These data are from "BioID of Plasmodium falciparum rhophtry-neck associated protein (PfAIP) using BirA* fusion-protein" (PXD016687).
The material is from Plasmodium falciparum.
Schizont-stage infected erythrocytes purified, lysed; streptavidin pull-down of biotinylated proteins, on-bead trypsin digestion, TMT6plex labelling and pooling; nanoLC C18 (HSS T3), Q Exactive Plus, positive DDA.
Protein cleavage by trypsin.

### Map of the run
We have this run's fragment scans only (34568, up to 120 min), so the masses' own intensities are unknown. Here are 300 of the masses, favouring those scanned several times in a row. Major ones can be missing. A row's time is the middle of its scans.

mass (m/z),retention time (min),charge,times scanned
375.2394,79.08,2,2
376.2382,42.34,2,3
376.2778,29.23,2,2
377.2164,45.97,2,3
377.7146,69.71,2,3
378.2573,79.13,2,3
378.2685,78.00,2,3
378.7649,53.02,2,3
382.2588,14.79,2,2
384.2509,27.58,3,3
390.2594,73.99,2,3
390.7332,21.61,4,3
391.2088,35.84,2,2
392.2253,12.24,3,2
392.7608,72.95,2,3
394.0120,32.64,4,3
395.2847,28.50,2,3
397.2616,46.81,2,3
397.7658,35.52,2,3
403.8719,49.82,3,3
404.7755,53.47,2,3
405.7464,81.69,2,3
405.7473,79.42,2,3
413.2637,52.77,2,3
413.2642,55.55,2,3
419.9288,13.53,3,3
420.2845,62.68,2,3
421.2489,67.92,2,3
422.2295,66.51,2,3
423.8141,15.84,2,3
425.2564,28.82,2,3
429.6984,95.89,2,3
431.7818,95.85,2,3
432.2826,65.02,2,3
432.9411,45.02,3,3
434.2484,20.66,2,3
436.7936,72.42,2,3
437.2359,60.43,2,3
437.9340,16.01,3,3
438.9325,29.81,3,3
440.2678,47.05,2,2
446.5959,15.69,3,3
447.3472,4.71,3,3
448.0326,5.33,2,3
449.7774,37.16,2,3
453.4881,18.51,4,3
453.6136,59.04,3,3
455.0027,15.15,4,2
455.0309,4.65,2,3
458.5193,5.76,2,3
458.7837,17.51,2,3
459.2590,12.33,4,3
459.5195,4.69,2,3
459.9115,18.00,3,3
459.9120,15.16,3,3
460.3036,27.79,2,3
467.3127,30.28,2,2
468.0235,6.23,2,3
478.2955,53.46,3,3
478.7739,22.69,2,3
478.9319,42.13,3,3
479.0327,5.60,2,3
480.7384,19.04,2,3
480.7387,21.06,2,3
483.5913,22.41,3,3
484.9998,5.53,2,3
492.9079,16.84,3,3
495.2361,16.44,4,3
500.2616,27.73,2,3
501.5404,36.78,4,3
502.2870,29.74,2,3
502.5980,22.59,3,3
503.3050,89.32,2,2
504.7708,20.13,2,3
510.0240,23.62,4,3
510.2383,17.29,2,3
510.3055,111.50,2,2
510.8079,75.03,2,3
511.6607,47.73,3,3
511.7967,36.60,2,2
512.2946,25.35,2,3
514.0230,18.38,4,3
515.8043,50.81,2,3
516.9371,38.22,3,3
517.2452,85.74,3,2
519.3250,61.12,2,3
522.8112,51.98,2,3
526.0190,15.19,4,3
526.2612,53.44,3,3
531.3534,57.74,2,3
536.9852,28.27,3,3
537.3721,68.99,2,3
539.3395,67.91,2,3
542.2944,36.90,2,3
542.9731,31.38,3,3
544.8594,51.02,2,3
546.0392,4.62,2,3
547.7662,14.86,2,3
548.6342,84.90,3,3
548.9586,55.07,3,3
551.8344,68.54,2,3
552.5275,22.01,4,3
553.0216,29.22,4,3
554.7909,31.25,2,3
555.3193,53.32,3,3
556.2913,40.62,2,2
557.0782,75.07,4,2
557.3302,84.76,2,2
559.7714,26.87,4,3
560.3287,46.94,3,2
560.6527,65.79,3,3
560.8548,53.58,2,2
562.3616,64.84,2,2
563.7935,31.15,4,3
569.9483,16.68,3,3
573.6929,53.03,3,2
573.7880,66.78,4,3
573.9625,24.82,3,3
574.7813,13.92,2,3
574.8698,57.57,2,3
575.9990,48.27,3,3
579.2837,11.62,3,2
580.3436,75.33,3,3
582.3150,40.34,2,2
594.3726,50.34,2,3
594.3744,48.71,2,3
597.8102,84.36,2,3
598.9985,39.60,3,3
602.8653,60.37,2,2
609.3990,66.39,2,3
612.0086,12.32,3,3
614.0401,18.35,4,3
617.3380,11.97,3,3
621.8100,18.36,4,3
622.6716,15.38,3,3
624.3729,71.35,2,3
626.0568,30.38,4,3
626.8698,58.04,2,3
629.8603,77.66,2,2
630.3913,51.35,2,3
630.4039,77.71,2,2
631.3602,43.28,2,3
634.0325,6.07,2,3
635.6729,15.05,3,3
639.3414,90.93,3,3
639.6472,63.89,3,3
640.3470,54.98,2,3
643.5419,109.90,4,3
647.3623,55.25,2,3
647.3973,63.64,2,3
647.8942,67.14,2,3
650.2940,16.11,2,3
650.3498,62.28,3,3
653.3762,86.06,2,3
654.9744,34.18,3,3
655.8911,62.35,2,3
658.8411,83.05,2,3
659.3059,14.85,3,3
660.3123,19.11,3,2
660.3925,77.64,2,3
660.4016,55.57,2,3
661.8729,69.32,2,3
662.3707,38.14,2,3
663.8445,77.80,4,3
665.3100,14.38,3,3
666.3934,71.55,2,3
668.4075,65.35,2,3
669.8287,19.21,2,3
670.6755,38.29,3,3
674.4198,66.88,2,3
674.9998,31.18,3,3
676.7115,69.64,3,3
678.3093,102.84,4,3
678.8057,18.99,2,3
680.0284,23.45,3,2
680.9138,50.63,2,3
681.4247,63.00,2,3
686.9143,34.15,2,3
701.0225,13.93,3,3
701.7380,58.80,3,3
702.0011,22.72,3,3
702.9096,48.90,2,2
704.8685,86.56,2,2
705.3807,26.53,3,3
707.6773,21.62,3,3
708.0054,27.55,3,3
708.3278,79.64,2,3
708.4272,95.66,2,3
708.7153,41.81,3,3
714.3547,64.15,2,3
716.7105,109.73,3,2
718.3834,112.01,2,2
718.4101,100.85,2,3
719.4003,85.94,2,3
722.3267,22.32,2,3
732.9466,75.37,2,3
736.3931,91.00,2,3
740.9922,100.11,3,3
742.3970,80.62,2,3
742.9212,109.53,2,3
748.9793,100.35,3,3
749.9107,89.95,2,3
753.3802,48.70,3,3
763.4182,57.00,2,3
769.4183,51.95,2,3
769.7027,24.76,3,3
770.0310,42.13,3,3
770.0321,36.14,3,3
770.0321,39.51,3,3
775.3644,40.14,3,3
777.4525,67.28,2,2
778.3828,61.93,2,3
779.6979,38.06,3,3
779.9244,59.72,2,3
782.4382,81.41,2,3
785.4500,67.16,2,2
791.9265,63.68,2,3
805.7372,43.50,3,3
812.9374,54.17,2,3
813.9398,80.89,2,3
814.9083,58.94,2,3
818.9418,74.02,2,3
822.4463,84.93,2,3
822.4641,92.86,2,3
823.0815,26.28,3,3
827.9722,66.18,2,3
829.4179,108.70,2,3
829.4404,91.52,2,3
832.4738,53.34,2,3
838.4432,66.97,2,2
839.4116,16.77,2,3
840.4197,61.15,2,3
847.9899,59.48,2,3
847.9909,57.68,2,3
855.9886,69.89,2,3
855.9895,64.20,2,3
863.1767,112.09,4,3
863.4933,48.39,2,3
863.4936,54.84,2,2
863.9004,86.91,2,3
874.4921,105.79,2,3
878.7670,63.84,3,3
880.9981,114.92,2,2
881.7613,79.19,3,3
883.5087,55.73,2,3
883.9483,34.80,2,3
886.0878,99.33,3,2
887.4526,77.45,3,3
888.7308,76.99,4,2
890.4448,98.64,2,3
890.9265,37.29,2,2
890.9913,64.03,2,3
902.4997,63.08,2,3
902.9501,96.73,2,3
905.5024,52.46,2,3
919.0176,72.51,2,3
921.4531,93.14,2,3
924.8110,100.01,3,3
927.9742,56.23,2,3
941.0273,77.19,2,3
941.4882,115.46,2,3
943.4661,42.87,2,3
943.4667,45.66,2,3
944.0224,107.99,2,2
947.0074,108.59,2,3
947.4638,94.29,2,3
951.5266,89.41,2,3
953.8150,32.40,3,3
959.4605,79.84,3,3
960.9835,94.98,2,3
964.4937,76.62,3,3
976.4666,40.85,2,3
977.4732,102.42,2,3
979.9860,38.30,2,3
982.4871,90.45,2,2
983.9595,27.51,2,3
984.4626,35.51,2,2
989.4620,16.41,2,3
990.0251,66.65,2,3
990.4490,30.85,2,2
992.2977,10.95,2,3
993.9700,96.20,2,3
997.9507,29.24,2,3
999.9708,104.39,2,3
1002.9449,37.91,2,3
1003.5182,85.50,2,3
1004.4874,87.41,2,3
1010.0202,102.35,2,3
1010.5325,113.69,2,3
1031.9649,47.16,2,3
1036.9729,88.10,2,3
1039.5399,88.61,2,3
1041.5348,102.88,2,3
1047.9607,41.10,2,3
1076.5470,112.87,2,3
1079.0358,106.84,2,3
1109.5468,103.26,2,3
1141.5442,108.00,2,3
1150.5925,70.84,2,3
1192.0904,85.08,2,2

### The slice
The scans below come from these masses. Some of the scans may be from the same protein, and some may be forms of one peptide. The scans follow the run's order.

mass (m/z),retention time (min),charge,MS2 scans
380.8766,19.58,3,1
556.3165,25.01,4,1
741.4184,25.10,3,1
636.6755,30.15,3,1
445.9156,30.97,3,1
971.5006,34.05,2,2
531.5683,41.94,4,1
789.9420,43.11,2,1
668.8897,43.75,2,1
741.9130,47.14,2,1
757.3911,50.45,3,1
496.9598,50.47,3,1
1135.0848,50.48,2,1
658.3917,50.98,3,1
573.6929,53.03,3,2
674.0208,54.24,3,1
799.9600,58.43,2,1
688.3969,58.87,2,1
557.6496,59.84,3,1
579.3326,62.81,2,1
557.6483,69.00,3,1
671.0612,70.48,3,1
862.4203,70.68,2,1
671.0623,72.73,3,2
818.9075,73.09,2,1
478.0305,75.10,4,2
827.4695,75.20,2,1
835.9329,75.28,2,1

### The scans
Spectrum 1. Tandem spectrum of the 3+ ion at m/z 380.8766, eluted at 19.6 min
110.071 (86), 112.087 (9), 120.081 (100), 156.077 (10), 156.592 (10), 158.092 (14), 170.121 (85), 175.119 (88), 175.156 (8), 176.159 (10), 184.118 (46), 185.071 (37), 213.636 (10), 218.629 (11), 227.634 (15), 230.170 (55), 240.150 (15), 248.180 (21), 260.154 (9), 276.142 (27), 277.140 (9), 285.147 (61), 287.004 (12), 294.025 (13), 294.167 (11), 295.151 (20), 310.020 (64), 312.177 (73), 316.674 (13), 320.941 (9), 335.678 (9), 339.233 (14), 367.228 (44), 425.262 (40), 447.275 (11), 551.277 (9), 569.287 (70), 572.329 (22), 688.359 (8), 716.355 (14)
Suggested sequence: (+229.16)-HSDFIHR [99%]
Protein: High molecular weight rhoptry protein 2 (RhopH2, Q8I060)
Fragment ions: {"imm. H": 110.071, "imm. R-17": 112.087, "imm. F": 120.081, "y2(2+)": 156.592, "y1-17": 158.092, "y1": 175.119, "b1(2+)": 184.118, "b2-18(2+)": 218.629, "b2(2+)": 227.634, "whole tag": 230.170, "b3-18(2+)": 276.142, "b3(2+)": 285.147, "y2-18": 294.167, "y2-17": 295.151, "y2": 312.177, "a1": 339.233, "b1": 367.228, "y3": 425.262, "b3-18": 551.277, "b3": 569.287, "y4": 572.329, "a4": 688.359, "b4": 716.355}

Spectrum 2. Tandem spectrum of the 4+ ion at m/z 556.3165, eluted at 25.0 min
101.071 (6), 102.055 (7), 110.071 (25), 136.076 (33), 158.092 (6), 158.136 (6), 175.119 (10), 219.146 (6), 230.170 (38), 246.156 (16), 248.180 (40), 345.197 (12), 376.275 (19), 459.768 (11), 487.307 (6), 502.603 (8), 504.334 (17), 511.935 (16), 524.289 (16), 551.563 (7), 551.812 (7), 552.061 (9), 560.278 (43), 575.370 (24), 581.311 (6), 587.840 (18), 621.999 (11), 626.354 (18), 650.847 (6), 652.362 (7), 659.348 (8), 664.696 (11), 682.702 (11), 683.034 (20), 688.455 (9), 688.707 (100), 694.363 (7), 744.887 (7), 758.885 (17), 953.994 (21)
Suggested sequence: (+229.16)-DSK(+229.16)EENRSEIAQK(+229.16) as its M+1 isotope [99%]
Protein: High molecular weight rhoptry protein 2 (RhopH2, Q8I060)
Fragment ions: {"imm. Q": 101.071, "imm. E": 102.055, "whole tag": 230.170, "b1": 345.197, "y1": 376.275, "b4(2+)": 459.768, "y2-17": 487.307, "y2": 504.334, "b9(3+)": 511.935, "b5(2+)": 524.289, "precursor-18(4+)": 551.563, "precursor-17(4+)": 551.812, "precursor-17(4+) isotope": 552.061, "y3": 575.370, "b6(2+)": 581.311, "y8(2+)": 587.840, "y12(3+)": 626.354, "b7-17(2+)": 650.847, "y9(2+)": 652.362, "y4": 688.455, "b8-17(2+)": 694.363, "b9-17(2+)": 758.885}

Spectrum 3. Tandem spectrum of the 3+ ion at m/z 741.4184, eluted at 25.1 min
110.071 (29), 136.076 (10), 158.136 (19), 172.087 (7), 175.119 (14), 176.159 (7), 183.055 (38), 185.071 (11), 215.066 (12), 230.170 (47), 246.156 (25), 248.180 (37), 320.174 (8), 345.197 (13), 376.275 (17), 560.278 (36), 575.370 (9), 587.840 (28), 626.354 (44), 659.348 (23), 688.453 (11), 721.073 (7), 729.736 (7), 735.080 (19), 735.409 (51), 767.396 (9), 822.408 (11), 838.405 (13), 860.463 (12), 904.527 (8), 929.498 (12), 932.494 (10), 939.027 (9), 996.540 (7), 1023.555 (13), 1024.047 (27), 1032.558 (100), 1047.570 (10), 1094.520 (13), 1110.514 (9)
Suggested sequence: (+229.16)-DSK(+229.16)EENRSEIAQK(+229.16) as its M+1 isotope [99%]
Protein: High molecular weight rhoptry protein 2 (RhopH2, Q8I060)
Fragment ions: {"whole tag": 230.170, "b1": 345.197, "y1": 376.275, "y3": 575.370, "y8(2+)": 587.840, "y12(3+)": 626.354, "y4": 688.453, "precursor-18(3+)": 735.080, "precursor-17(3+)": 735.409, "b9(2+)": 767.396, "y6": 904.527, "y12(2+)": 939.027, "b5": 1047.570}

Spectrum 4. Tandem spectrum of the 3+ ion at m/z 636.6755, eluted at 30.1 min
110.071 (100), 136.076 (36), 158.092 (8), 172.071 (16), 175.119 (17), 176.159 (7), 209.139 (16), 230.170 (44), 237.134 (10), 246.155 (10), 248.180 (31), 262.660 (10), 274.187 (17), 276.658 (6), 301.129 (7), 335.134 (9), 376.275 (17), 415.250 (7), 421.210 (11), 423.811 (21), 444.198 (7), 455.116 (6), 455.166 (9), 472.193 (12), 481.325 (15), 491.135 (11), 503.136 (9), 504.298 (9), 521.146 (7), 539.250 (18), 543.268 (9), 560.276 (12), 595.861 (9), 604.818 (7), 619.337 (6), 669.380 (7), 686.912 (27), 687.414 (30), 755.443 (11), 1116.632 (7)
Suggested sequence: NGYHVM(+15.99)NDDK(+229.16)LK(+229.16) [99%]
Protein: High molecular weight rhoptry protein 2 (RhopH2, Q8I060)
Fragment ions: {"imm. H": 110.071, "imm. Y": 136.076, "b2": 172.071, "whole tag": 230.170, "b3": 335.134, "y1": 376.275, "y3(2+)": 423.811, "a4": 444.198, "b4-17": 455.166, "b4": 472.193, "y4(2+)": 481.325, "y6(2+)": 595.861, "y7(2+)": 669.380}

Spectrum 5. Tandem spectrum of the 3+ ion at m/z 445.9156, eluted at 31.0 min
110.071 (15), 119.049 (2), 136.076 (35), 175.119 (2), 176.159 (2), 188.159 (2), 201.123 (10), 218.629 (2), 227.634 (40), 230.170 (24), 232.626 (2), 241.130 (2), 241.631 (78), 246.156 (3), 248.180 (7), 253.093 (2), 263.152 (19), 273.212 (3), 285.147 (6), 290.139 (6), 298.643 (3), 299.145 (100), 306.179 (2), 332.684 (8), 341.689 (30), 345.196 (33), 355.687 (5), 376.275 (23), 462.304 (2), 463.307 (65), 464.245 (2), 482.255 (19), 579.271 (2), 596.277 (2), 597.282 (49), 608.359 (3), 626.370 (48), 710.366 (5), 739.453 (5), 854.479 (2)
Suggested sequence: (+229.16)-N(+0.98)HDIYSK(+229.16) [99%]
Protein: High molecular weight rhoptry protein 2 (RhopH2, Q8I060)
Fragment ions: {"imm. H": 110.071, "imm. Y": 136.076, "whole tag": 230.170, "b2-18(2+)": 232.626, "b2(2+)": 241.631, "int(HD)": 253.093, "b3-18(2+)": 290.139, "b3(2+)": 299.145, "b1": 345.196, "b4(2+)": 355.687, "y1": 376.275, "y2": 463.307, "b2-18": 464.245, "b2": 482.255, "b3-18": 579.271, "b3": 597.282, "y3-18": 608.359, "y3": 626.370, "b4": 710.366, "y4": 739.453, "y5": 854.479}

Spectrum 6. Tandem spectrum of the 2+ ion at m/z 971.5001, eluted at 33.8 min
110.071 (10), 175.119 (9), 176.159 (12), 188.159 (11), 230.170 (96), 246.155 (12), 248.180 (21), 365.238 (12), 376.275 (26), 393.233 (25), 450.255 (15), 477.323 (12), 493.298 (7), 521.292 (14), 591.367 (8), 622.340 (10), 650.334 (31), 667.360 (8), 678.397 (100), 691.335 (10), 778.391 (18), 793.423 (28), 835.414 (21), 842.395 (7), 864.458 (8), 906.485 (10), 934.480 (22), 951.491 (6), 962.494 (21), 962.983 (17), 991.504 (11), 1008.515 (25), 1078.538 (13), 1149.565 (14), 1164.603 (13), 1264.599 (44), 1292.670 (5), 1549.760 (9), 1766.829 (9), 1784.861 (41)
Suggested sequence: (+229.16)-YGAEQGVGSADSNTK(+229.16) [99%]
Protein: High molecular weight rhoptry protein 2 (RhopH2, Q8I060)
Fragment ions: {"whole tag": 230.170, "a1": 365.238, "y1": 376.275, "b1": 393.233, "b2": 450.255, "y2": 477.323, "a3": 493.298, "b3": 521.292, "y3": 591.367, "a4": 622.340, "b4": 650.334, "y4": 678.397, "b5": 778.391, "y5": 793.423, "b6": 835.414, "y6": 864.458, "a7": 906.485, "b7": 934.480, "y7": 951.491, "precursor-18(2+)": 962.494, "precursor-17(2+)": 962.983, "b8": 991.504, "y8": 1008.515, "b9": 1078.538, "b10": 1149.565, "y10": 1164.603, "b11": 1264.599, "y11": 1292.670, "y14": 1549.760}

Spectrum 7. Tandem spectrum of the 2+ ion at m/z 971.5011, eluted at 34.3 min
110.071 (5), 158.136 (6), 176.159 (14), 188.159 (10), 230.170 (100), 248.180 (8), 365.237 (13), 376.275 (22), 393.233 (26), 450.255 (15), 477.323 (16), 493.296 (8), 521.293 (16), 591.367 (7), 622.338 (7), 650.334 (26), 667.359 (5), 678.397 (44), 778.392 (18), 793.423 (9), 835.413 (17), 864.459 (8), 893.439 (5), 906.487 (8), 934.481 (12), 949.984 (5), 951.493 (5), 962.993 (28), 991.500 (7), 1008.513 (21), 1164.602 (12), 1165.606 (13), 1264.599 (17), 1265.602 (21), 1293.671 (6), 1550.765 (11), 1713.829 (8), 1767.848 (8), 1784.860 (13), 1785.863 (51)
Same precursor as scan 6. Recurring here: scan 6's y2, y3, y4, y5, y6, y7, y8 and y10.
Suggested sequence: (+229.16)-YGAEQGVGSADSNTK(+229.16) [99%]
Protein: High molecular weight rhoptry protein 2 (RhopH2, Q8I060)
Fragment ions: {"whole tag": 230.170, "a1": 365.237, "y1": 376.275, "b1": 393.233, "b2": 450.255, "y2": 477.323, "a3": 493.296, "b3": 521.293, "y3": 591.367, "a4": 622.338, "b4": 650.334, "y4": 678.397, "b5": 778.392, "y5": 793.423, "b6": 835.413, "y6": 864.459, "a7": 906.487, "b7": 934.481, "y7": 951.493, "precursor-17(2+)": 962.993, "b8": 991.500, "y8": 1008.513, "y10": 1164.602, "y10 isotope": 1165.606, "b11": 1264.599, "b11 isotope": 1265.602}

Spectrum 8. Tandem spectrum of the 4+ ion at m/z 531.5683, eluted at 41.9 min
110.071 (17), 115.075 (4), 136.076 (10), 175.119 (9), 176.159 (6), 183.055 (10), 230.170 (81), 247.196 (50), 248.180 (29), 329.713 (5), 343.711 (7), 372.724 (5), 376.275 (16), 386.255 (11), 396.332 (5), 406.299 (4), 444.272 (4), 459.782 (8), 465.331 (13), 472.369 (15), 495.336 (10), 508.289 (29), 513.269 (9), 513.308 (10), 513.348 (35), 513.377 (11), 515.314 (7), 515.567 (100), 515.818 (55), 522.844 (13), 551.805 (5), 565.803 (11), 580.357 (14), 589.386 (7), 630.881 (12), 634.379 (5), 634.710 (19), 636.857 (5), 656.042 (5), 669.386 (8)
Suggested sequence: (+229.16)-RVSNITN(+0.98)DM(+15.99)IK(+229.16)K(+229.16) [50%] / anything else [50%]
Protein: High molecular weight rhoptry protein 2 (RhopH2, Q8I060), if the peptide is right
Fragment ions: {"whole tag": 230.170, "b4(2+)": 343.711, "y1": 376.275, "b7(2+)": 508.289, "precursor-64(4+)": 515.567, "precursor-64(4+) isotope": 515.818, "b8(2+)": 565.803, "b4-17": 669.386}

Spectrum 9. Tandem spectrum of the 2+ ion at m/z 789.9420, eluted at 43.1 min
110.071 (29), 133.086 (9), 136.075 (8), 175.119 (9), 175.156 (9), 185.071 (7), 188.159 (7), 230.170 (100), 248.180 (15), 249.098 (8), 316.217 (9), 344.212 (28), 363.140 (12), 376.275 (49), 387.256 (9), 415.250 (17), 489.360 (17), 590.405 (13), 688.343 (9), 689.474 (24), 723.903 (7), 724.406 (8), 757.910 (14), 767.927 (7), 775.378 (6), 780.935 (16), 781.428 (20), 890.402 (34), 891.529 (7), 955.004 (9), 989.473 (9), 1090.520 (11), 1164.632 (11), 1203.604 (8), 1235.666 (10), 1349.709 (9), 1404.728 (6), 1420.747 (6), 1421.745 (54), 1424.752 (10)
Suggested sequence: (+229.16)-NAGSESDVTLK(+229.16) [99%]
Protein: High molecular weight rhoptry protein 2 (RhopH2, Q8I060)
Fragment ions: {"whole tag": 230.170, "a1": 316.217, "b1": 344.212, "y1": 376.275, "a2": 387.256, "b2": 415.250, "y2": 489.360, "y3": 590.405, "b5": 688.343, "y4": 689.474, "b6": 775.378, "precursor-18(2+)": 780.935, "precursor-17(2+)": 781.428, "b7": 890.402, "y6": 891.529, "b8": 989.473, "b9": 1090.520, "y9": 1164.632, "b10": 1203.604, "y10": 1235.666}

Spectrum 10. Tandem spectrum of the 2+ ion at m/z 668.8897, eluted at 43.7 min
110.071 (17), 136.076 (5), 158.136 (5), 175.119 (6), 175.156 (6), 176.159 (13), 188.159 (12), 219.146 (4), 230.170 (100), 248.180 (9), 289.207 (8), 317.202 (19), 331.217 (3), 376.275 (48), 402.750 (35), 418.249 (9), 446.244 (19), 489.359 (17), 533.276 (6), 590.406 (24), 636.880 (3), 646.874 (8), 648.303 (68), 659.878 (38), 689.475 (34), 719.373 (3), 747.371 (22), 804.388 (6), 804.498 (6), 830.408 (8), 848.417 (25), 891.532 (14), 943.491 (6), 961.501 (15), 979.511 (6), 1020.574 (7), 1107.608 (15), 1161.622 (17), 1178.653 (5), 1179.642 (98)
Compared with scan 9, this peptide measures about 242.10 Da lighter. The peaks in common include scan 9's y1, y2, y3, y4 and y6. Shifted by that mass: that scan's b5 to 446.244 (b2 here), b6 to 533.276 (b3 here), b7 to 648.303 (b4 here), b8 to 747.371 (b5 here), b9 to 848.417 (b6 here).
Suggested sequence: (+229.16)-SESDVTLK(+229.16) [99%]
Protein: High molecular weight rhoptry protein 2 (RhopH2, Q8I060)
Fragment ions: {"whole tag": 230.170, "a1": 289.207, "b1": 317.202, "y1": 376.275, "a2": 418.249, "b2": 446.244, "y2": 489.359, "b3": 533.276, "y3": 590.406, "b4": 648.303, "precursor-18(2+)": 659.878, "y4": 689.475, "a5": 719.373, "b5": 747.371, "y5": 804.498, "b6-18": 830.408, "b6": 848.417, "y6": 891.532, "b7-18": 943.491, "b7": 961.501, "y7": 1020.574}

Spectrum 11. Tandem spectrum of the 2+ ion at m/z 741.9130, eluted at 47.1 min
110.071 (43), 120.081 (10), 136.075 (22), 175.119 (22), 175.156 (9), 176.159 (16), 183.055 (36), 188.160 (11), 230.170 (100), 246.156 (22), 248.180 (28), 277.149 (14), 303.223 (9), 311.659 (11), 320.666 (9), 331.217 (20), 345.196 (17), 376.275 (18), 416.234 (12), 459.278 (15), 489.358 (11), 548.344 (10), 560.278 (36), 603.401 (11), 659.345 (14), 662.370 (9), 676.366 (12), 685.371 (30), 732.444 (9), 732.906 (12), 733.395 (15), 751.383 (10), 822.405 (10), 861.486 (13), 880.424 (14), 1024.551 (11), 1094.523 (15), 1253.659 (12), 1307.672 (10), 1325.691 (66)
Suggested sequence: (+229.16)-TQYEENK(+229.16)L [99%]
Protein: High molecular weight rhoptry protein 2 (RhopH2, Q8I060)
Fragment ions: {"imm. Y": 136.075, "whole tag": 230.170, "a1": 303.223, "b1": 331.217, "b2": 459.278, "y2": 489.358, "y3": 603.401, "b7(2+)": 676.366, "y4": 732.444, "precursor-18(2+)": 732.906, "precursor-17(2+)": 733.395, "b4": 751.383, "y5": 861.486, "b5": 880.424, "y6": 1024.551}

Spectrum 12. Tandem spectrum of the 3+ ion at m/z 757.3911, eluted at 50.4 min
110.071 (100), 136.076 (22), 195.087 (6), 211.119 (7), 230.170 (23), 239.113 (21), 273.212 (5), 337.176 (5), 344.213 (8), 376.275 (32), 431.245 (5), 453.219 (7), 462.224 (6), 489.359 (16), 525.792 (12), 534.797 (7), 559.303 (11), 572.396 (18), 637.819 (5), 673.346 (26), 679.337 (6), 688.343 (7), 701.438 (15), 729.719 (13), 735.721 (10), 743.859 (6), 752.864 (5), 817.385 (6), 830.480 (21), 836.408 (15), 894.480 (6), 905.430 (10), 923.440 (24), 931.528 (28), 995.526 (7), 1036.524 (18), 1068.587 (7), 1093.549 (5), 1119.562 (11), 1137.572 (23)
Suggested sequence: (+229.16)-NSQNYSLTHTEEM(+15.99)IK(+229.16) as its M+1 isotope [99%]
Protein: High molecular weight rhoptry protein 2 (RhopH2, Q8I060)
Fragment ions: {"imm. H": 110.071, "imm. Y": 136.076, "int(TH-28)": 211.119, "whole tag": 230.170, "int(TH)": 239.113, "b1": 344.213, "y1": 376.275, "b2": 431.245, "y2": 489.359, "b3": 559.303, "y3-64": 572.396, "b9(2+)": 637.819, "b4": 673.346, "b10-18(2+)": 679.337, "b10(2+)": 688.343, "y4-64": 701.438, "precursor-64(3+)": 735.721, "b11-18(2+)": 743.859, "b11(2+)": 752.864, "b12(2+)": 817.385, "y5-64": 830.480, "b5": 836.408, "y5": 894.480, "b6-18": 905.430, "b6": 923.440, "y6-64": 931.528, "y6": 995.526, "b7": 1036.524, "y7-64": 1068.587, "b8-18": 1119.562, "b8": 1137.572}

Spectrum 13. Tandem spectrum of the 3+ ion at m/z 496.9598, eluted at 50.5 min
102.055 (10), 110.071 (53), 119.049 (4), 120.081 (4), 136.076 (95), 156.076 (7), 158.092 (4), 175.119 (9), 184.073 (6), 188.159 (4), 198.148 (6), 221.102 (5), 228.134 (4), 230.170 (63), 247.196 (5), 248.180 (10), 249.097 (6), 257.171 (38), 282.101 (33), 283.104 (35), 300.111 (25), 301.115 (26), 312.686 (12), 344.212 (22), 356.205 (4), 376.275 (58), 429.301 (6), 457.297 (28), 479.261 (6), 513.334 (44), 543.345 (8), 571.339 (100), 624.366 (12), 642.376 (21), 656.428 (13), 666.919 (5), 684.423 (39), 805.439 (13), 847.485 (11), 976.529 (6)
Suggested sequence: (+229.16)-NLNIYEHK(+229.16) [99%]
Protein: High molecular weight rhoptry protein 2 (RhopH2, Q8I060)
Fragment ions: {"imm. E": 102.055, "imm. H": 110.071, "imm. Y": 136.076, "int(LN)": 228.134, "whole tag": 230.170, "y2(2+)": 257.171, "y3-18(2+)": 312.686, "b1": 344.212, "y1": 376.275, "a2": 429.301, "b2": 457.297, "y2": 513.334, "a3": 543.345, "b3": 571.339, "y3-18": 624.366, "y3": 642.376, "a4": 656.428, "b4": 684.423, "y4": 805.439, "b5": 847.485, "b6": 976.529}

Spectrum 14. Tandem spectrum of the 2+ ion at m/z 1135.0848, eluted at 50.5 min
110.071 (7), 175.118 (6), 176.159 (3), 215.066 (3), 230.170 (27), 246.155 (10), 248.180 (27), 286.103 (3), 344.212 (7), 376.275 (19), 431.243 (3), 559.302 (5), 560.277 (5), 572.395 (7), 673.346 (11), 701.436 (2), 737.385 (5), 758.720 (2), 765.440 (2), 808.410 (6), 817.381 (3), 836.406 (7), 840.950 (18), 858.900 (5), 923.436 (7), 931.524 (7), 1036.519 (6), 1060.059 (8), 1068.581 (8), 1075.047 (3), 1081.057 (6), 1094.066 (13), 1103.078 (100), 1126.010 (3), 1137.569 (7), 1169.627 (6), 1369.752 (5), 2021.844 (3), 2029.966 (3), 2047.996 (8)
Suggested sequence: (+229.16)-NSQNYSLTHTEEM(+15.99)IK(+229.16) [99%]
Protein: High molecular weight rhoptry protein 2 (RhopH2, Q8I060)
Fragment ions: {"imm. H": 110.071, "whole tag": 230.170, "b1": 344.212, "y1": 376.275, "b2": 431.243, "b3": 559.302, "y3-64": 572.395, "b4": 673.346, "y4-64": 701.436, "y4": 765.440, "a5": 808.410, "b12(2+)": 817.381, "b5": 836.406, "b6": 923.436, "y6-64": 931.524, "b7": 1036.519, "y7-64": 1068.581, "precursor-64(2+)": 1103.078, "b8": 1137.569, "y8-64": 1169.627, "y10-64": 1369.752}

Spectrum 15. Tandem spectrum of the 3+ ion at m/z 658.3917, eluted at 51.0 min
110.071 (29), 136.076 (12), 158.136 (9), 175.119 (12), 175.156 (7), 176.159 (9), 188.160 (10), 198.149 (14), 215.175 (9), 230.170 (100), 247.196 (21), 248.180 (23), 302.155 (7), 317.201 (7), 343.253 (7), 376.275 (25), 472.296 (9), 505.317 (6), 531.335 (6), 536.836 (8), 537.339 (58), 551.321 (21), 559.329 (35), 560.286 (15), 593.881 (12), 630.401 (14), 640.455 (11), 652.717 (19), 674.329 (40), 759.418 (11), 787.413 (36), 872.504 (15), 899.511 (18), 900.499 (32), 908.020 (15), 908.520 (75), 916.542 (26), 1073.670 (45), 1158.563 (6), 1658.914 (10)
Suggested sequence: (+229.16)-SNENLLPNK(+229.16)EK(+229.16) [99%]
Protein: High molecular weight rhoptry protein 2 (RhopH2, Q8I060)
Fragment ions: {"whole tag": 230.170, "b1": 317.201, "y1": 376.275, "y2": 505.317, "y5(2+)": 537.339, "b3": 560.286, "y6(2+)": 593.881, "precursor-17(3+)": 652.717, "b4": 674.329, "a5": 759.418, "b5": 787.413, "a6": 872.504, "b6": 900.499, "y5": 1073.670}

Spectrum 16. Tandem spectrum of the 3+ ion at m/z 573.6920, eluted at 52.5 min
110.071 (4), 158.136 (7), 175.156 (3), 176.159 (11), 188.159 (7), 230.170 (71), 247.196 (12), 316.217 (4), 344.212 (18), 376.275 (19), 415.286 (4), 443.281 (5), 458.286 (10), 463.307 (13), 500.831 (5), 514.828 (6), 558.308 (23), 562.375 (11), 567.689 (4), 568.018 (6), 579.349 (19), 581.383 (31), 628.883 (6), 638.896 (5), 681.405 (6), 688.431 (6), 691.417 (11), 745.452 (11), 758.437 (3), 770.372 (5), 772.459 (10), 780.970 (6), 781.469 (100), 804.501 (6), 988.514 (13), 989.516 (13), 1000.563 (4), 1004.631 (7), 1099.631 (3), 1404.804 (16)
Suggested sequence: (+229.16)-NVDK(+229.16)IQ(+0.98)VSK(+229.16) [99%]
Protein: High molecular weight rhoptry protein 2 (RhopH2, Q8I060)
Fragment ions: {"whole tag": 230.170, "a1": 316.217, "b1": 344.212, "y1": 376.275, "a2": 415.286, "b2": 443.281, "b4(2+)": 458.286, "y2": 463.307, "b5(2+)": 514.828, "b3": 558.308, "y3": 562.375, "precursor-18(3+)": 567.689, "precursor-17(3+)": 568.018, "b6(2+)": 579.349, "y6(2+)": 581.383, "b7(2+)": 628.883, "y7(2+)": 638.896, "y8(2+)": 688.431, "y4": 691.417, "y5": 804.501}

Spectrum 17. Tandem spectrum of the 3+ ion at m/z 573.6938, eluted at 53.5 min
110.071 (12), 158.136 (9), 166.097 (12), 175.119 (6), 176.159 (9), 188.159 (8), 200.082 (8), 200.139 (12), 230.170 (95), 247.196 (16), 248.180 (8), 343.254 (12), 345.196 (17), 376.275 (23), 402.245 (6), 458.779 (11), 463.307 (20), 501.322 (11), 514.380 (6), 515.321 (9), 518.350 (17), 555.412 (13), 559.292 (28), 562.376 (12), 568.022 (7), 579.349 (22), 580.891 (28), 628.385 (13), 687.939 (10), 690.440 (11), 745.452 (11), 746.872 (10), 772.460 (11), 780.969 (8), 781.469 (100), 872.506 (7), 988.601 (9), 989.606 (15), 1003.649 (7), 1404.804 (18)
The same precursor as scan 16. A modification may sit on another residue here, which would move the fragments between the two sites. Recurring here: scan 16's b6(2+), y1, y2 and y3.
Suggested sequence: (+229.16)-N(+0.98)VDK(+229.16)IQVSK(+229.16) [99%]
Protein: High molecular weight rhoptry protein 2 (RhopH2, Q8I060)
Fragment ions: {"whole tag": 230.170, "b1": 345.196, "y1": 376.275, "b4(2+)": 458.779, "y2": 463.307, "b5(2+)": 515.321, "b3": 559.292, "y3": 562.376, "precursor-17(3+)": 568.022, "b6(2+)": 579.349, "y6(2+)": 580.891, "y8(2+)": 687.939, "y4": 690.440}

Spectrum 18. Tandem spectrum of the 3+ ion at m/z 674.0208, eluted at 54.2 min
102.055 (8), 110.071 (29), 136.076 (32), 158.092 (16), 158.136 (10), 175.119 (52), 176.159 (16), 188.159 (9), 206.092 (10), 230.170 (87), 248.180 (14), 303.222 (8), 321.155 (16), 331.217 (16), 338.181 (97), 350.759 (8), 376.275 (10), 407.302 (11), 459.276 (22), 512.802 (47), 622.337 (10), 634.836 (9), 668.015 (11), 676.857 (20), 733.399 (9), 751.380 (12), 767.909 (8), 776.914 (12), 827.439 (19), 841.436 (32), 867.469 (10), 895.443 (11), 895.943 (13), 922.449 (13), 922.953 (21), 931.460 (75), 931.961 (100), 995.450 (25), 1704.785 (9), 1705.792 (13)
Suggested sequence: (+229.16)-TQYEEN(+0.98)K(+229.16)LSEYR as its M+1 isotope [50%] / anything else [50%]
Protein: High molecular weight rhoptry protein 2 (RhopH2, Q8I060), if the peptide is right
Fragment ions: {"imm. E": 102.055, "imm. Y": 136.076, "y1-17": 158.092, "y1": 175.119, "whole tag": 230.170, "a1": 303.222, "y2-17": 321.155, "b1": 331.217, "y2": 338.181, "b2": 459.276, "y6(2+)": 512.802, "b3": 622.337, "y8(2+)": 634.836, "precursor-17(3+)": 668.015, "b7(2+)": 676.857, "b8(2+)": 733.399, "b4": 751.380, "b9-18(2+)": 767.909, "b9(2+)": 776.914, "b10(2+)": 841.436, "b6": 995.450}

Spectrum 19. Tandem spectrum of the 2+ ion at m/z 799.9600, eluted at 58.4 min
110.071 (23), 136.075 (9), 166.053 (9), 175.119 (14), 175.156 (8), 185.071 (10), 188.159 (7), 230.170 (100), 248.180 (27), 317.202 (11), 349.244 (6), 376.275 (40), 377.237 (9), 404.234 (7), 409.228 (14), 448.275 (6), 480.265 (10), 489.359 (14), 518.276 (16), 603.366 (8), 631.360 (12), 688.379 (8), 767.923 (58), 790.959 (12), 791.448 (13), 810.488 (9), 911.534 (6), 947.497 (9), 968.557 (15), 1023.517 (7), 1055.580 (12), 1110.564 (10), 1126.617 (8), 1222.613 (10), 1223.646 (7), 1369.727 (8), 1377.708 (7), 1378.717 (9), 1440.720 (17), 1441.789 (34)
Suggested sequence: (+229.16)-SSNLGTGTYLK(+229.16) [99%]
Protein: High molecular weight rhoptry protein 2 (RhopH2, Q8I060)
Fragment ions: {"imm. Y": 136.075, "whole tag": 230.170, "b1": 317.202, "y1": 376.275, "b2": 404.234, "y2": 489.359, "b3": 518.276, "a4": 603.366, "b4": 631.360, "b5": 688.379, "precursor-18(2+)": 790.959, "precursor-17(2+)": 791.448, "y5": 810.488, "y6": 911.534, "b8": 947.497, "y7": 968.557, "b9": 1110.564, "b10": 1223.646}

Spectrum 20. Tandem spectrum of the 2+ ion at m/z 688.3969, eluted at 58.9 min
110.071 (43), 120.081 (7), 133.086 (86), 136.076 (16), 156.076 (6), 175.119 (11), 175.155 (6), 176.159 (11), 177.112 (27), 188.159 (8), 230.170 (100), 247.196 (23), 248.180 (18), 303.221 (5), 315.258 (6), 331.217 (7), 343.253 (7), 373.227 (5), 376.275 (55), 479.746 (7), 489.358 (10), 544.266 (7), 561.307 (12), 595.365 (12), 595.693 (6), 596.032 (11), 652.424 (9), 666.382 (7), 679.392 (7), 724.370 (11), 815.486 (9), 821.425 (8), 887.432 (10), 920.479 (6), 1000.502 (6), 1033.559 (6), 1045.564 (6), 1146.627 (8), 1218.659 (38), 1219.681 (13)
Suggested sequence: (+229.16)-TTEYYLK(+229.16) [98%]
Protein: High molecular weight rhoptry protein 2 (RhopH2, Q8I060)
Fragment ions: {"imm. Y": 136.076, "whole tag": 230.170, "a1": 303.221, "b1": 331.217, "y1": 376.275, "y2": 489.358, "b3": 561.307, "y3": 652.424, "precursor-18(2+)": 679.392, "b4": 724.370, "y4": 815.486, "b5": 887.432, "y6": 1045.564}

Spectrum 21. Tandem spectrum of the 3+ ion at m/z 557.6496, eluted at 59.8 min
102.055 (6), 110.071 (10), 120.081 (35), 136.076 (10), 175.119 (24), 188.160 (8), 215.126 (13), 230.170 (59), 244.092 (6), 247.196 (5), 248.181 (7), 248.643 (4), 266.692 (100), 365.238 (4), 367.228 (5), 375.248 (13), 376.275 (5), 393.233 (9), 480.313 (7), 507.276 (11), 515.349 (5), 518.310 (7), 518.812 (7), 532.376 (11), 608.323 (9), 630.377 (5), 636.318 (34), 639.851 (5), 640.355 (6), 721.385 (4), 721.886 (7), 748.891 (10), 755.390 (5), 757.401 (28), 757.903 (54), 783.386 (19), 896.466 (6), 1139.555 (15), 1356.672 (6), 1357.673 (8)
Suggested sequence: (+229.16)-YNEFLQDK(+229.16)R [99%]
Protein: High molecular weight rhoptry protein 2 (RhopH2, Q8I060)
Fragment ions: {"imm. E": 102.055, "imm. F": 120.081, "imm. Y": 136.076, "y1": 175.119, "whole tag": 230.170, "int(NE)": 244.092, "y2(2+)": 266.692, "a1": 365.238, "b1": 393.233, "b2": 507.276, "y2-17": 515.349, "y6(2+)": 518.310, "y6(2+) isotope": 518.812, "y2": 532.376, "a3": 608.323, "y3-17": 630.377, "b3": 636.318, "y8(2+)": 639.851, "y8(2+) isotope": 640.355, "a4": 755.390, "b4": 783.386, "b5": 896.466, "b7": 1139.555}

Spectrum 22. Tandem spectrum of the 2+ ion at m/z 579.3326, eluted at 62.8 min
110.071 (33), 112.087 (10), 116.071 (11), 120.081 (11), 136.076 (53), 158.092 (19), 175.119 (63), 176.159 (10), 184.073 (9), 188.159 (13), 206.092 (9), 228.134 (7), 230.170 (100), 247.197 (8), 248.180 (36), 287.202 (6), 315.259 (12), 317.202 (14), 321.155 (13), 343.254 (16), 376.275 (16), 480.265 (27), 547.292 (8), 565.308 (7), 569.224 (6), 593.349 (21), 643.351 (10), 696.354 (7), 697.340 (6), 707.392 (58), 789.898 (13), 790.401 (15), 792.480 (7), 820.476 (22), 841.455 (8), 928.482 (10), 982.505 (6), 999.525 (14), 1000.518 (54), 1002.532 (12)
Suggested sequence: (+229.16)-SYINLYR [95%]
Protein: High molecular weight rhoptry protein 2 (RhopH2, Q8I060)
Fragment ions: {"imm. R-17": 112.087, "imm. Y": 136.076, "y1-17": 158.092, "y1": 175.119, "whole tag": 230.170, "b1": 317.202, "y2-17": 321.155, "b2": 480.265, "y4": 565.308, "b3": 593.349, "b4": 707.392, "a5": 792.480, "b5": 820.476, "y6": 841.455}

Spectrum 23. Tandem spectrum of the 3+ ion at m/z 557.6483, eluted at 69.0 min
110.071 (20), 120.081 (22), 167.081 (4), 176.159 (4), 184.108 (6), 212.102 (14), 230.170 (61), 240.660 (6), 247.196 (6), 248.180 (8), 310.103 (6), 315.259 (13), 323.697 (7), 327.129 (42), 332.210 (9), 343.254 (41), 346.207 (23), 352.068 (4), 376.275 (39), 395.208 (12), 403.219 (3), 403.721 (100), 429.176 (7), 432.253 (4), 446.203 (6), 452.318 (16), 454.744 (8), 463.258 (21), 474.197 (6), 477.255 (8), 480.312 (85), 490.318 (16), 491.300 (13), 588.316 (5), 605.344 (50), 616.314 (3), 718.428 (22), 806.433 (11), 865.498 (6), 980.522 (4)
Suggested sequence: (+229.16)-IHPNDFLNN(+0.98)K(+229.16) [85%] / (+229.16)-IHPNDFLN(+0.98)NK(+229.16) [15%]
Localization is not certain.
Protein: High molecular weight rhoptry protein 2 (RhopH2, Q8I060)
Fragment ions (best match): {"imm. H": 110.071, "imm. F": 120.081, "int(PN-28)": 184.108, "int(PN)": 212.102, "whole tag": 230.170, "b2(2+)": 240.660, "a1": 315.259, "int(PND)": 327.129, "b1": 343.254, "b4(2+)": 346.207, "y1": 376.275, "b5-17(2+)": 395.208, "b5(2+)": 403.721, "a2": 452.318, "int(PNDF)": 474.197, "b6(2+)": 477.255, "b2": 480.312, "y2": 491.300, "y3-17": 588.316, "y3": 605.344, "y4": 718.428, "b5": 806.433, "y5": 865.498, "y6": 980.522}

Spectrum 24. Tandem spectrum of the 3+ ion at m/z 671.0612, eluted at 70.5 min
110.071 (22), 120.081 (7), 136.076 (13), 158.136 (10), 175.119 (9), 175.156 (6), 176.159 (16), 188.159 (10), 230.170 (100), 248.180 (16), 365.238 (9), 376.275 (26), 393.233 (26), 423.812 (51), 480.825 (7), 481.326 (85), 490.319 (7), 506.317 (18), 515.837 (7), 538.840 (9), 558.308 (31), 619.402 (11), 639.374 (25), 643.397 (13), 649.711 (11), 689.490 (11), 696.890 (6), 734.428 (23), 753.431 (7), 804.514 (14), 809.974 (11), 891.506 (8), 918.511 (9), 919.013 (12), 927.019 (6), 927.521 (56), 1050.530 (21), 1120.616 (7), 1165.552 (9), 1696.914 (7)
Suggested sequence: (+229.16)-YLLDNSN(+0.98)DIK(+229.16)K(+229.16) [98%]
Protein: High molecular weight rhoptry protein 2 (RhopH2, Q8I060)
Fragment ions: {"imm. Y": 136.076, "whole tag": 230.170, "a1": 365.238, "y1": 376.275, "b1": 393.233, "y3(2+)": 423.812, "y4(2+)": 481.326, "b2": 506.317, "y5(2+)": 538.840, "b3": 619.402, "y7(2+)": 639.374, "y8(2+)": 696.890, "b4": 734.428, "y9(2+)": 753.431, "y10(2+)": 809.974, "b7": 1050.530, "b8": 1165.552}

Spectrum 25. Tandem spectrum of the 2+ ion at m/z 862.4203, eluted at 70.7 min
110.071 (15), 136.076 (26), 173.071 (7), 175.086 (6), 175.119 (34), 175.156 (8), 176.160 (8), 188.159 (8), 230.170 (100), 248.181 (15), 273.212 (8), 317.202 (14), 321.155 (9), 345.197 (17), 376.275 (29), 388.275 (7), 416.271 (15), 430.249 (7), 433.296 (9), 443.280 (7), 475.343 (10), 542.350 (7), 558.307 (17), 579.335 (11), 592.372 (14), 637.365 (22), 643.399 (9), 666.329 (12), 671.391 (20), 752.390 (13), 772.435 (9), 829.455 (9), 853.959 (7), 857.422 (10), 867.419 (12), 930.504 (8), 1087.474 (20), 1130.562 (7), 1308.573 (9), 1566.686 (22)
Suggested sequence: (+229.16)-SVYYDDDVSLYR [99%]
Protein: High molecular weight rhoptry protein 2 (RhopH2, Q8I060)
Fragment ions: {"imm. Y": 136.076, "y1": 175.119, "whole tag": 230.170, "b1": 317.202, "y2-17": 321.155, "a2": 388.275, "b2": 416.271, "b3": 579.335, "y5": 637.365, "y6": 752.390, "b5": 857.422, "y7": 867.419, "b7": 1087.474, "y10": 1308.573}

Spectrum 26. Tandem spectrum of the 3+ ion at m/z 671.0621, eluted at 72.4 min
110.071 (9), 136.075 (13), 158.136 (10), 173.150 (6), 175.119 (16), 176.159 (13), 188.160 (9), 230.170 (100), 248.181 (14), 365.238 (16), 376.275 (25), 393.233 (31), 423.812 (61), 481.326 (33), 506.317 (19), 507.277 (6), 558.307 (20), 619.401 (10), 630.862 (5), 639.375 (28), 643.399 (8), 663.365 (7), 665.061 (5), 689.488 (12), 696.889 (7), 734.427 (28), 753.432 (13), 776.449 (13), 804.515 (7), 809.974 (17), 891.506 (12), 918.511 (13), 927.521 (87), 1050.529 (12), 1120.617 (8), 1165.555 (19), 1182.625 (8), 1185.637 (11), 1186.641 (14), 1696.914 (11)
The same precursor as scan 24, but 2 min later. Recurring here: scan 24's b8, y1, y3(2+), y4(2+), y7(2+), y8(2+), y9(2+) and y10(2+).
Suggested sequence: (+229.16)-YLLDNSN(+0.98)DIK(+229.16)K(+229.16) [90%] / (+229.16)-YLLDN(+0.98)SNDIK(+229.16)K(+229.16) [10%]
Localization is not certain.
Protein: High molecular weight rhoptry protein 2 (RhopH2, Q8I060)
Fragment ions (best match): {"imm. Y": 136.075, "whole tag": 230.170, "a1": 365.238, "y1": 376.275, "b1": 393.233, "y3(2+)": 423.812, "y4(2+)": 481.326, "b2": 506.317, "b3": 619.401, "y7-17(2+)": 630.862, "y7(2+)": 639.375, "precursor-18(3+)": 665.061, "y8(2+)": 696.889, "b4": 734.427, "y9(2+)": 753.432, "y10(2+)": 809.974, "b7": 1050.529, "b8": 1165.555}

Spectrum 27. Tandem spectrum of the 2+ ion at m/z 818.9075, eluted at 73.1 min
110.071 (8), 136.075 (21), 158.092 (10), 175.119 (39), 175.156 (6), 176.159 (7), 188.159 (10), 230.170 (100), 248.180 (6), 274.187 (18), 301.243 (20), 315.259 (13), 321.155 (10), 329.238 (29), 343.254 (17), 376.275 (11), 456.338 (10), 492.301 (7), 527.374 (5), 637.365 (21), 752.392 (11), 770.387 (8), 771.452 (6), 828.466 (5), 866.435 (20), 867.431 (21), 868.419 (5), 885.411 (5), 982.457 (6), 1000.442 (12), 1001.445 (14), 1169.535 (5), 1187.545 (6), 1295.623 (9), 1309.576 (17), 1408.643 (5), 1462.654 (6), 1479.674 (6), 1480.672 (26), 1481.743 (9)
Against scan 25, the neutral mass is about 87.03 Da lighter. Shared peaks include that scan's y1, y5 and y6. Shifted by that mass: scan 25's b2 to 329.238 (b1 here), b3 to 492.301 (b2 here), b5 to 770.387 (b4 here), b7 to 1000.442 (b6 here).
Suggested sequence: (+229.16)-VYYDDDVSLYR [99%]
Protein: High molecular weight rhoptry protein 2 (RhopH2, Q8I060)
Fragment ions: {"imm. Y": 136.075, "y1-17": 158.092, "y1": 175.119, "whole tag": 230.170, "a1": 301.243, "y2-17": 321.155, "b1": 329.238, "b2": 492.301, "y5": 637.365, "y6": 752.392, "b4": 770.387, "b5": 885.411, "b6": 1000.442, "b6 isotope": 1001.445}

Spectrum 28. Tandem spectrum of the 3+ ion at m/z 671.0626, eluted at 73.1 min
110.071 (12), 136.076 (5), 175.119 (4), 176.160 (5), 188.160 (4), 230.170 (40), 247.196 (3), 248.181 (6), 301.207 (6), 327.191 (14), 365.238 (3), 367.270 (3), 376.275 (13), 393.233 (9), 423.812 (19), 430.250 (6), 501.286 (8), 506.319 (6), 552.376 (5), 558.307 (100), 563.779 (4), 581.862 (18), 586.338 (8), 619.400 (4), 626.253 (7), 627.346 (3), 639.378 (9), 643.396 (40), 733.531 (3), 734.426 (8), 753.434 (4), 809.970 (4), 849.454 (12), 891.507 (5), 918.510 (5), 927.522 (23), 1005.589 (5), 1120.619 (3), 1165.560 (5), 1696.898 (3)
The same precursor as scan 26. A modification may sit on another residue here, which would move the fragments between the two sites. The peaks in common include that scan's b3, b4, b8, y1, y3(2+), y7(2+), y9(2+) and y10(2+).
Suggested sequence: (+229.16)-YLLDN(+0.98)SNDIK(+229.16)K(+229.16) [99%]
Protein: High molecular weight rhoptry protein 2 (RhopH2, Q8I060)
Fragment ions: {"imm. Y": 136.076, "whole tag": 230.170, "a1": 365.238, "y2(2+)": 367.270, "y1": 376.275, "b1": 393.233, "y3(2+)": 423.812, "b2": 506.319, "y6(2+)": 581.862, "b3": 619.400, "y7(2+)": 639.378, "y2": 733.531, "b4": 734.426, "y9(2+)": 753.434, "y10(2+)": 809.970, "b5": 849.454, "b8": 1165.560}

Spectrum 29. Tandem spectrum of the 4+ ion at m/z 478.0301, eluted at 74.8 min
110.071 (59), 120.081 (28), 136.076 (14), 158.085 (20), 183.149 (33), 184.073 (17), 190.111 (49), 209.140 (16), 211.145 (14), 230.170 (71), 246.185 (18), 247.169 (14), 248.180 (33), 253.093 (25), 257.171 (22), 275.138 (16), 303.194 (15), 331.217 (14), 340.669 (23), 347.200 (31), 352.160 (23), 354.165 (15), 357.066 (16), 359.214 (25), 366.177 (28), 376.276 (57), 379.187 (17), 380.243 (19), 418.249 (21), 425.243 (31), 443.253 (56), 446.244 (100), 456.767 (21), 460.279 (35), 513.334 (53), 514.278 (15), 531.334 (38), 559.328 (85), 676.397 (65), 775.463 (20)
Suggested sequence: (+229.16)-Q(+0.98)SLPIIDHVYHK(+229.16) [99%]
Protein: High molecular weight rhoptry protein 2 (RhopH2, Q8I060)
Fragment ions: {"imm. H": 110.071, "imm. Y": 136.076, "int(LP-28)": 183.149, "int(LP)": 211.145, "whole tag": 230.170, "int(DH)": 253.093, "y2(2+)": 257.171, "a1": 331.217, "int(DHV)": 352.160, "b1": 359.214, "int(IDH)": 366.177, "y1": 376.276, "a2": 418.249, "b2": 446.244, "y5(2+)": 456.767, "y2": 513.334, "y6(2+)": 514.278, "a3": 531.334, "b3": 559.328, "y3": 676.397, "y4": 775.463}

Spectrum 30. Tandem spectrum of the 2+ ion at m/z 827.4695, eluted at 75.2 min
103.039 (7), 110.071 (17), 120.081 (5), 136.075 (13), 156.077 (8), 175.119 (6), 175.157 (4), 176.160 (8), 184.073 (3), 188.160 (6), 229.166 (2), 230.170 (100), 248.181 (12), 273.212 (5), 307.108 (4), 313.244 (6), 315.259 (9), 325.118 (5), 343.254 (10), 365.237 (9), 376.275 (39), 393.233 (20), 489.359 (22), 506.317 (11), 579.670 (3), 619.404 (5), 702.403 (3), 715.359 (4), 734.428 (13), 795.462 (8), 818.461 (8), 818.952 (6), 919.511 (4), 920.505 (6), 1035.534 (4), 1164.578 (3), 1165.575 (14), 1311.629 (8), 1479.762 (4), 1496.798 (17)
Suggested sequence: (+229.16)-YLLDNSNDIK(+229.16) as its M+1 isotope [99%]
Protein: High molecular weight rhoptry protein 2 (RhopH2, Q8I060)
Fragment ions: {"imm. Y": 136.075, "whole tag": 230.170, "a1": 365.237, "y1": 376.275, "b1": 393.233, "y2": 489.359, "b2": 506.317, "b3": 619.404, "b4": 734.428, "y6": 919.511, "b8": 1164.578, "b8 isotope": 1165.575}

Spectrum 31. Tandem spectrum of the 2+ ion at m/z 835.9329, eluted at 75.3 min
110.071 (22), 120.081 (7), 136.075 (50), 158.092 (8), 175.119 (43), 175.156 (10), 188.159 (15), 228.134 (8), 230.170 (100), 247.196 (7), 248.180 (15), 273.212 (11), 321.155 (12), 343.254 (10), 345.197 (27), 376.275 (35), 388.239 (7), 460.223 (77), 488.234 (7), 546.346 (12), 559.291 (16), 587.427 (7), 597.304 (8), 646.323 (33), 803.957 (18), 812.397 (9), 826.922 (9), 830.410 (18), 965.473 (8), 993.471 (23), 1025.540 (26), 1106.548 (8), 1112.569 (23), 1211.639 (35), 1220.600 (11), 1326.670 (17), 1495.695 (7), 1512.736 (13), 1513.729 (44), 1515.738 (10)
Compared with scan 22, this peptide measures about 513.20 Da heavier. Recurring here: that scan's y1. Shifted by that mass: scan 22's b1 to 830.410 (b6 here), b2 to 993.471 (b7 here), b3 to 1106.548 (b8 here), b4 to 1220.600 (b9 here).
Suggested sequence: (+229.16)-DDVSPSYINLYR [99%]
Protein: High molecular weight rhoptry protein 2 (RhopH2, Q8I060)
Fragment ions: {"imm. Y": 136.075, "y1-17": 158.092, "y1": 175.119, "int(IN)": 228.134, "whole tag": 230.170, "y2-17": 321.155, "b1": 345.197, "b2": 460.223, "b3": 559.291, "b4": 646.323, "b6-18": 812.397, "precursor-18(2+)": 826.922, "b6": 830.410, "a7": 965.473, "b7": 993.471, "y8": 1025.540, "b8": 1106.548, "y9": 1112.569, "y10": 1211.639, "b9": 1220.600, "y11": 1326.670}

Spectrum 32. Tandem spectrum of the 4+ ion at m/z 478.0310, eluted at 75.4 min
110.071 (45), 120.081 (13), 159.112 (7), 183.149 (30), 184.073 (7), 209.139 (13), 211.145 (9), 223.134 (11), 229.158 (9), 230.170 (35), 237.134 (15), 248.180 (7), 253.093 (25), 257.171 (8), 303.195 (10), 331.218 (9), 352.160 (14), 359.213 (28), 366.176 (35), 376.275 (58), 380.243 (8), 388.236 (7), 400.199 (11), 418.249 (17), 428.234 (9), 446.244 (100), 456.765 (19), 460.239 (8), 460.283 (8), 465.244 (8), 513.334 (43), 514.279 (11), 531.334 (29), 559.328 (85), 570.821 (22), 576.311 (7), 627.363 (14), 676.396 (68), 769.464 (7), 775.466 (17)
The same precursor as scan 29. The peaks in common include scan 29's b3, y1, y2, y2(2+), y3, y4, y5(2+) and y6(2+).
Suggested sequence: (+229.16)-Q(+0.98)SLPIIDHVYHK(+229.16) [99%]
Protein: High molecular weight rhoptry protein 2 (RhopH2, Q8I060)
Fragment ions: {"imm. H": 110.071, "int(LP-28)": 183.149, "int(HV-28)": 209.139, "int(LP)": 211.145, "whole tag": 230.170, "int(HV)": 237.134, "int(DH)": 253.093, "y2(2+)": 257.171, "a1": 331.218, "int(DHV)": 352.160, "b1": 359.213, "int(IDH)": 366.176, "y1": 376.275, "y4(2+)": 388.236, "int(HVY)": 400.199, "a2": 418.249, "b2-18": 428.234, "b2": 446.244, "y5(2+)": 456.765, "int(IDHV)": 465.244, "y2": 513.334, "y6(2+)": 514.279, "a3": 531.334, "b3": 559.328, "y7(2+)": 570.821, "int(PIIDH)": 576.311, "y8(2+)": 627.363, "y3": 676.396, "b5": 769.464, "y4": 775.466}

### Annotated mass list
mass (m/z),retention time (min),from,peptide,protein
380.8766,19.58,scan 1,(+229.16)-HSDFIHR,RhopH2
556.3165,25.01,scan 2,(+229.16)-DSK(+229.16)EENRSEIAQK(+229.16) as its M+1 isotope,RhopH2
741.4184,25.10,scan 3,(+229.16)-DSK(+229.16)EENRSEIAQK(+229.16) as its M+1 isotope,RhopH2
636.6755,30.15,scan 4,NGYHVM(+15.99)NDDK(+229.16)LK(+229.16),RhopH2
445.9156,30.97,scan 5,(+229.16)-N(+0.98)HDIYSK(+229.16),RhopH2
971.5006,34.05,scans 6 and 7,(+229.16)-YGAEQGVGSADSNTK(+229.16),RhopH2
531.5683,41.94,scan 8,(+229.16)-RVSNITN(+0.98)DM(+15.99)IK(+229.16)K(+229.16) (uncertain),"RhopH2, if the peptide is right"
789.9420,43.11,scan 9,(+229.16)-NAGSESDVTLK(+229.16),RhopH2
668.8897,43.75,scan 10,(+229.16)-SESDVTLK(+229.16),RhopH2
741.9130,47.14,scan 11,(+229.16)-TQYEENK(+229.16)L,RhopH2
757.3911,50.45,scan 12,(+229.16)-NSQNYSLTHTEEM(+15.99)IK(+229.16) as its M+1 isotope,RhopH2
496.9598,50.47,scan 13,(+229.16)-NLNIYEHK(+229.16),RhopH2
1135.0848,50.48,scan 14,(+229.16)-NSQNYSLTHTEEM(+15.99)IK(+229.16),RhopH2
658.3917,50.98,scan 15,(+229.16)-SNENLLPNK(+229.16)EK(+229.16),RhopH2
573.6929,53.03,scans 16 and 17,(+229.16)-NVDK(+229.16)IQ(+0.98)VSK(+229.16),RhopH2
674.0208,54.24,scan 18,(+229.16)-TQYEEN(+0.98)K(+229.16)LSEYR as its M+1 isotope (only a guess),"RhopH2, if the peptide is right"
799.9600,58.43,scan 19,(+229.16)-SSNLGTGTYLK(+229.16),RhopH2
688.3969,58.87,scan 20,(+229.16)-TTEYYLK(+229.16),RhopH2
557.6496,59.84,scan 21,(+229.16)-YNEFLQDK(+229.16)R,RhopH2
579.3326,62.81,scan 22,(+229.16)-SYINLYR,RhopH2
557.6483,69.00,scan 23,(+229.16)-IHPNDFLNN(+0.98)K(+229.16) (site uncertain),RhopH2
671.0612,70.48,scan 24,(+229.16)-YLLDNSN(+0.98)DIK(+229.16)K(+229.16),RhopH2
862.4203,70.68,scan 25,(+229.16)-SVYYDDDVSLYR,RhopH2
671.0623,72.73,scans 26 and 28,(+229.16)-YLLDN(+0.98)SNDIK(+229.16)K(+229.16),RhopH2
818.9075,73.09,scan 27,(+229.16)-VYYDDDVSLYR,RhopH2
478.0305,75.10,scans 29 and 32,(+229.16)-Q(+0.98)SLPIIDHVYHK(+229.16),RhopH2
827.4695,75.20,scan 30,(+229.16)-YLLDNSNDIK(+229.16) as its M+1 isotope,RhopH2
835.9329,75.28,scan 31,(+229.16)-DDVSPSYINLYR,RhopH2

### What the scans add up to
- Scans 1, 2, 3, 4, 5, 6, 7, 9, 10, 11, 12, 13, 14, 15, 16, 17, 19, 20, 21, 22, 23, 24, 25, 26, 27, 28, 29, 30, 31 and 32: 23 peptides of High molecular weight rhoptry protein 2 (RhopH2, Q8I060). These scans cover residues 30-44, 112-122, 159-169, 180-190, 314-322, 328-335, 422-433, 445-452, 495-501, 632-643, 729-735, 771-782, 803-817, 834-845, 996-1004, 1051-1061, 1123-1135 and 1152-1168 of its 1378 residues. Scans 8 and 18 may belong here too.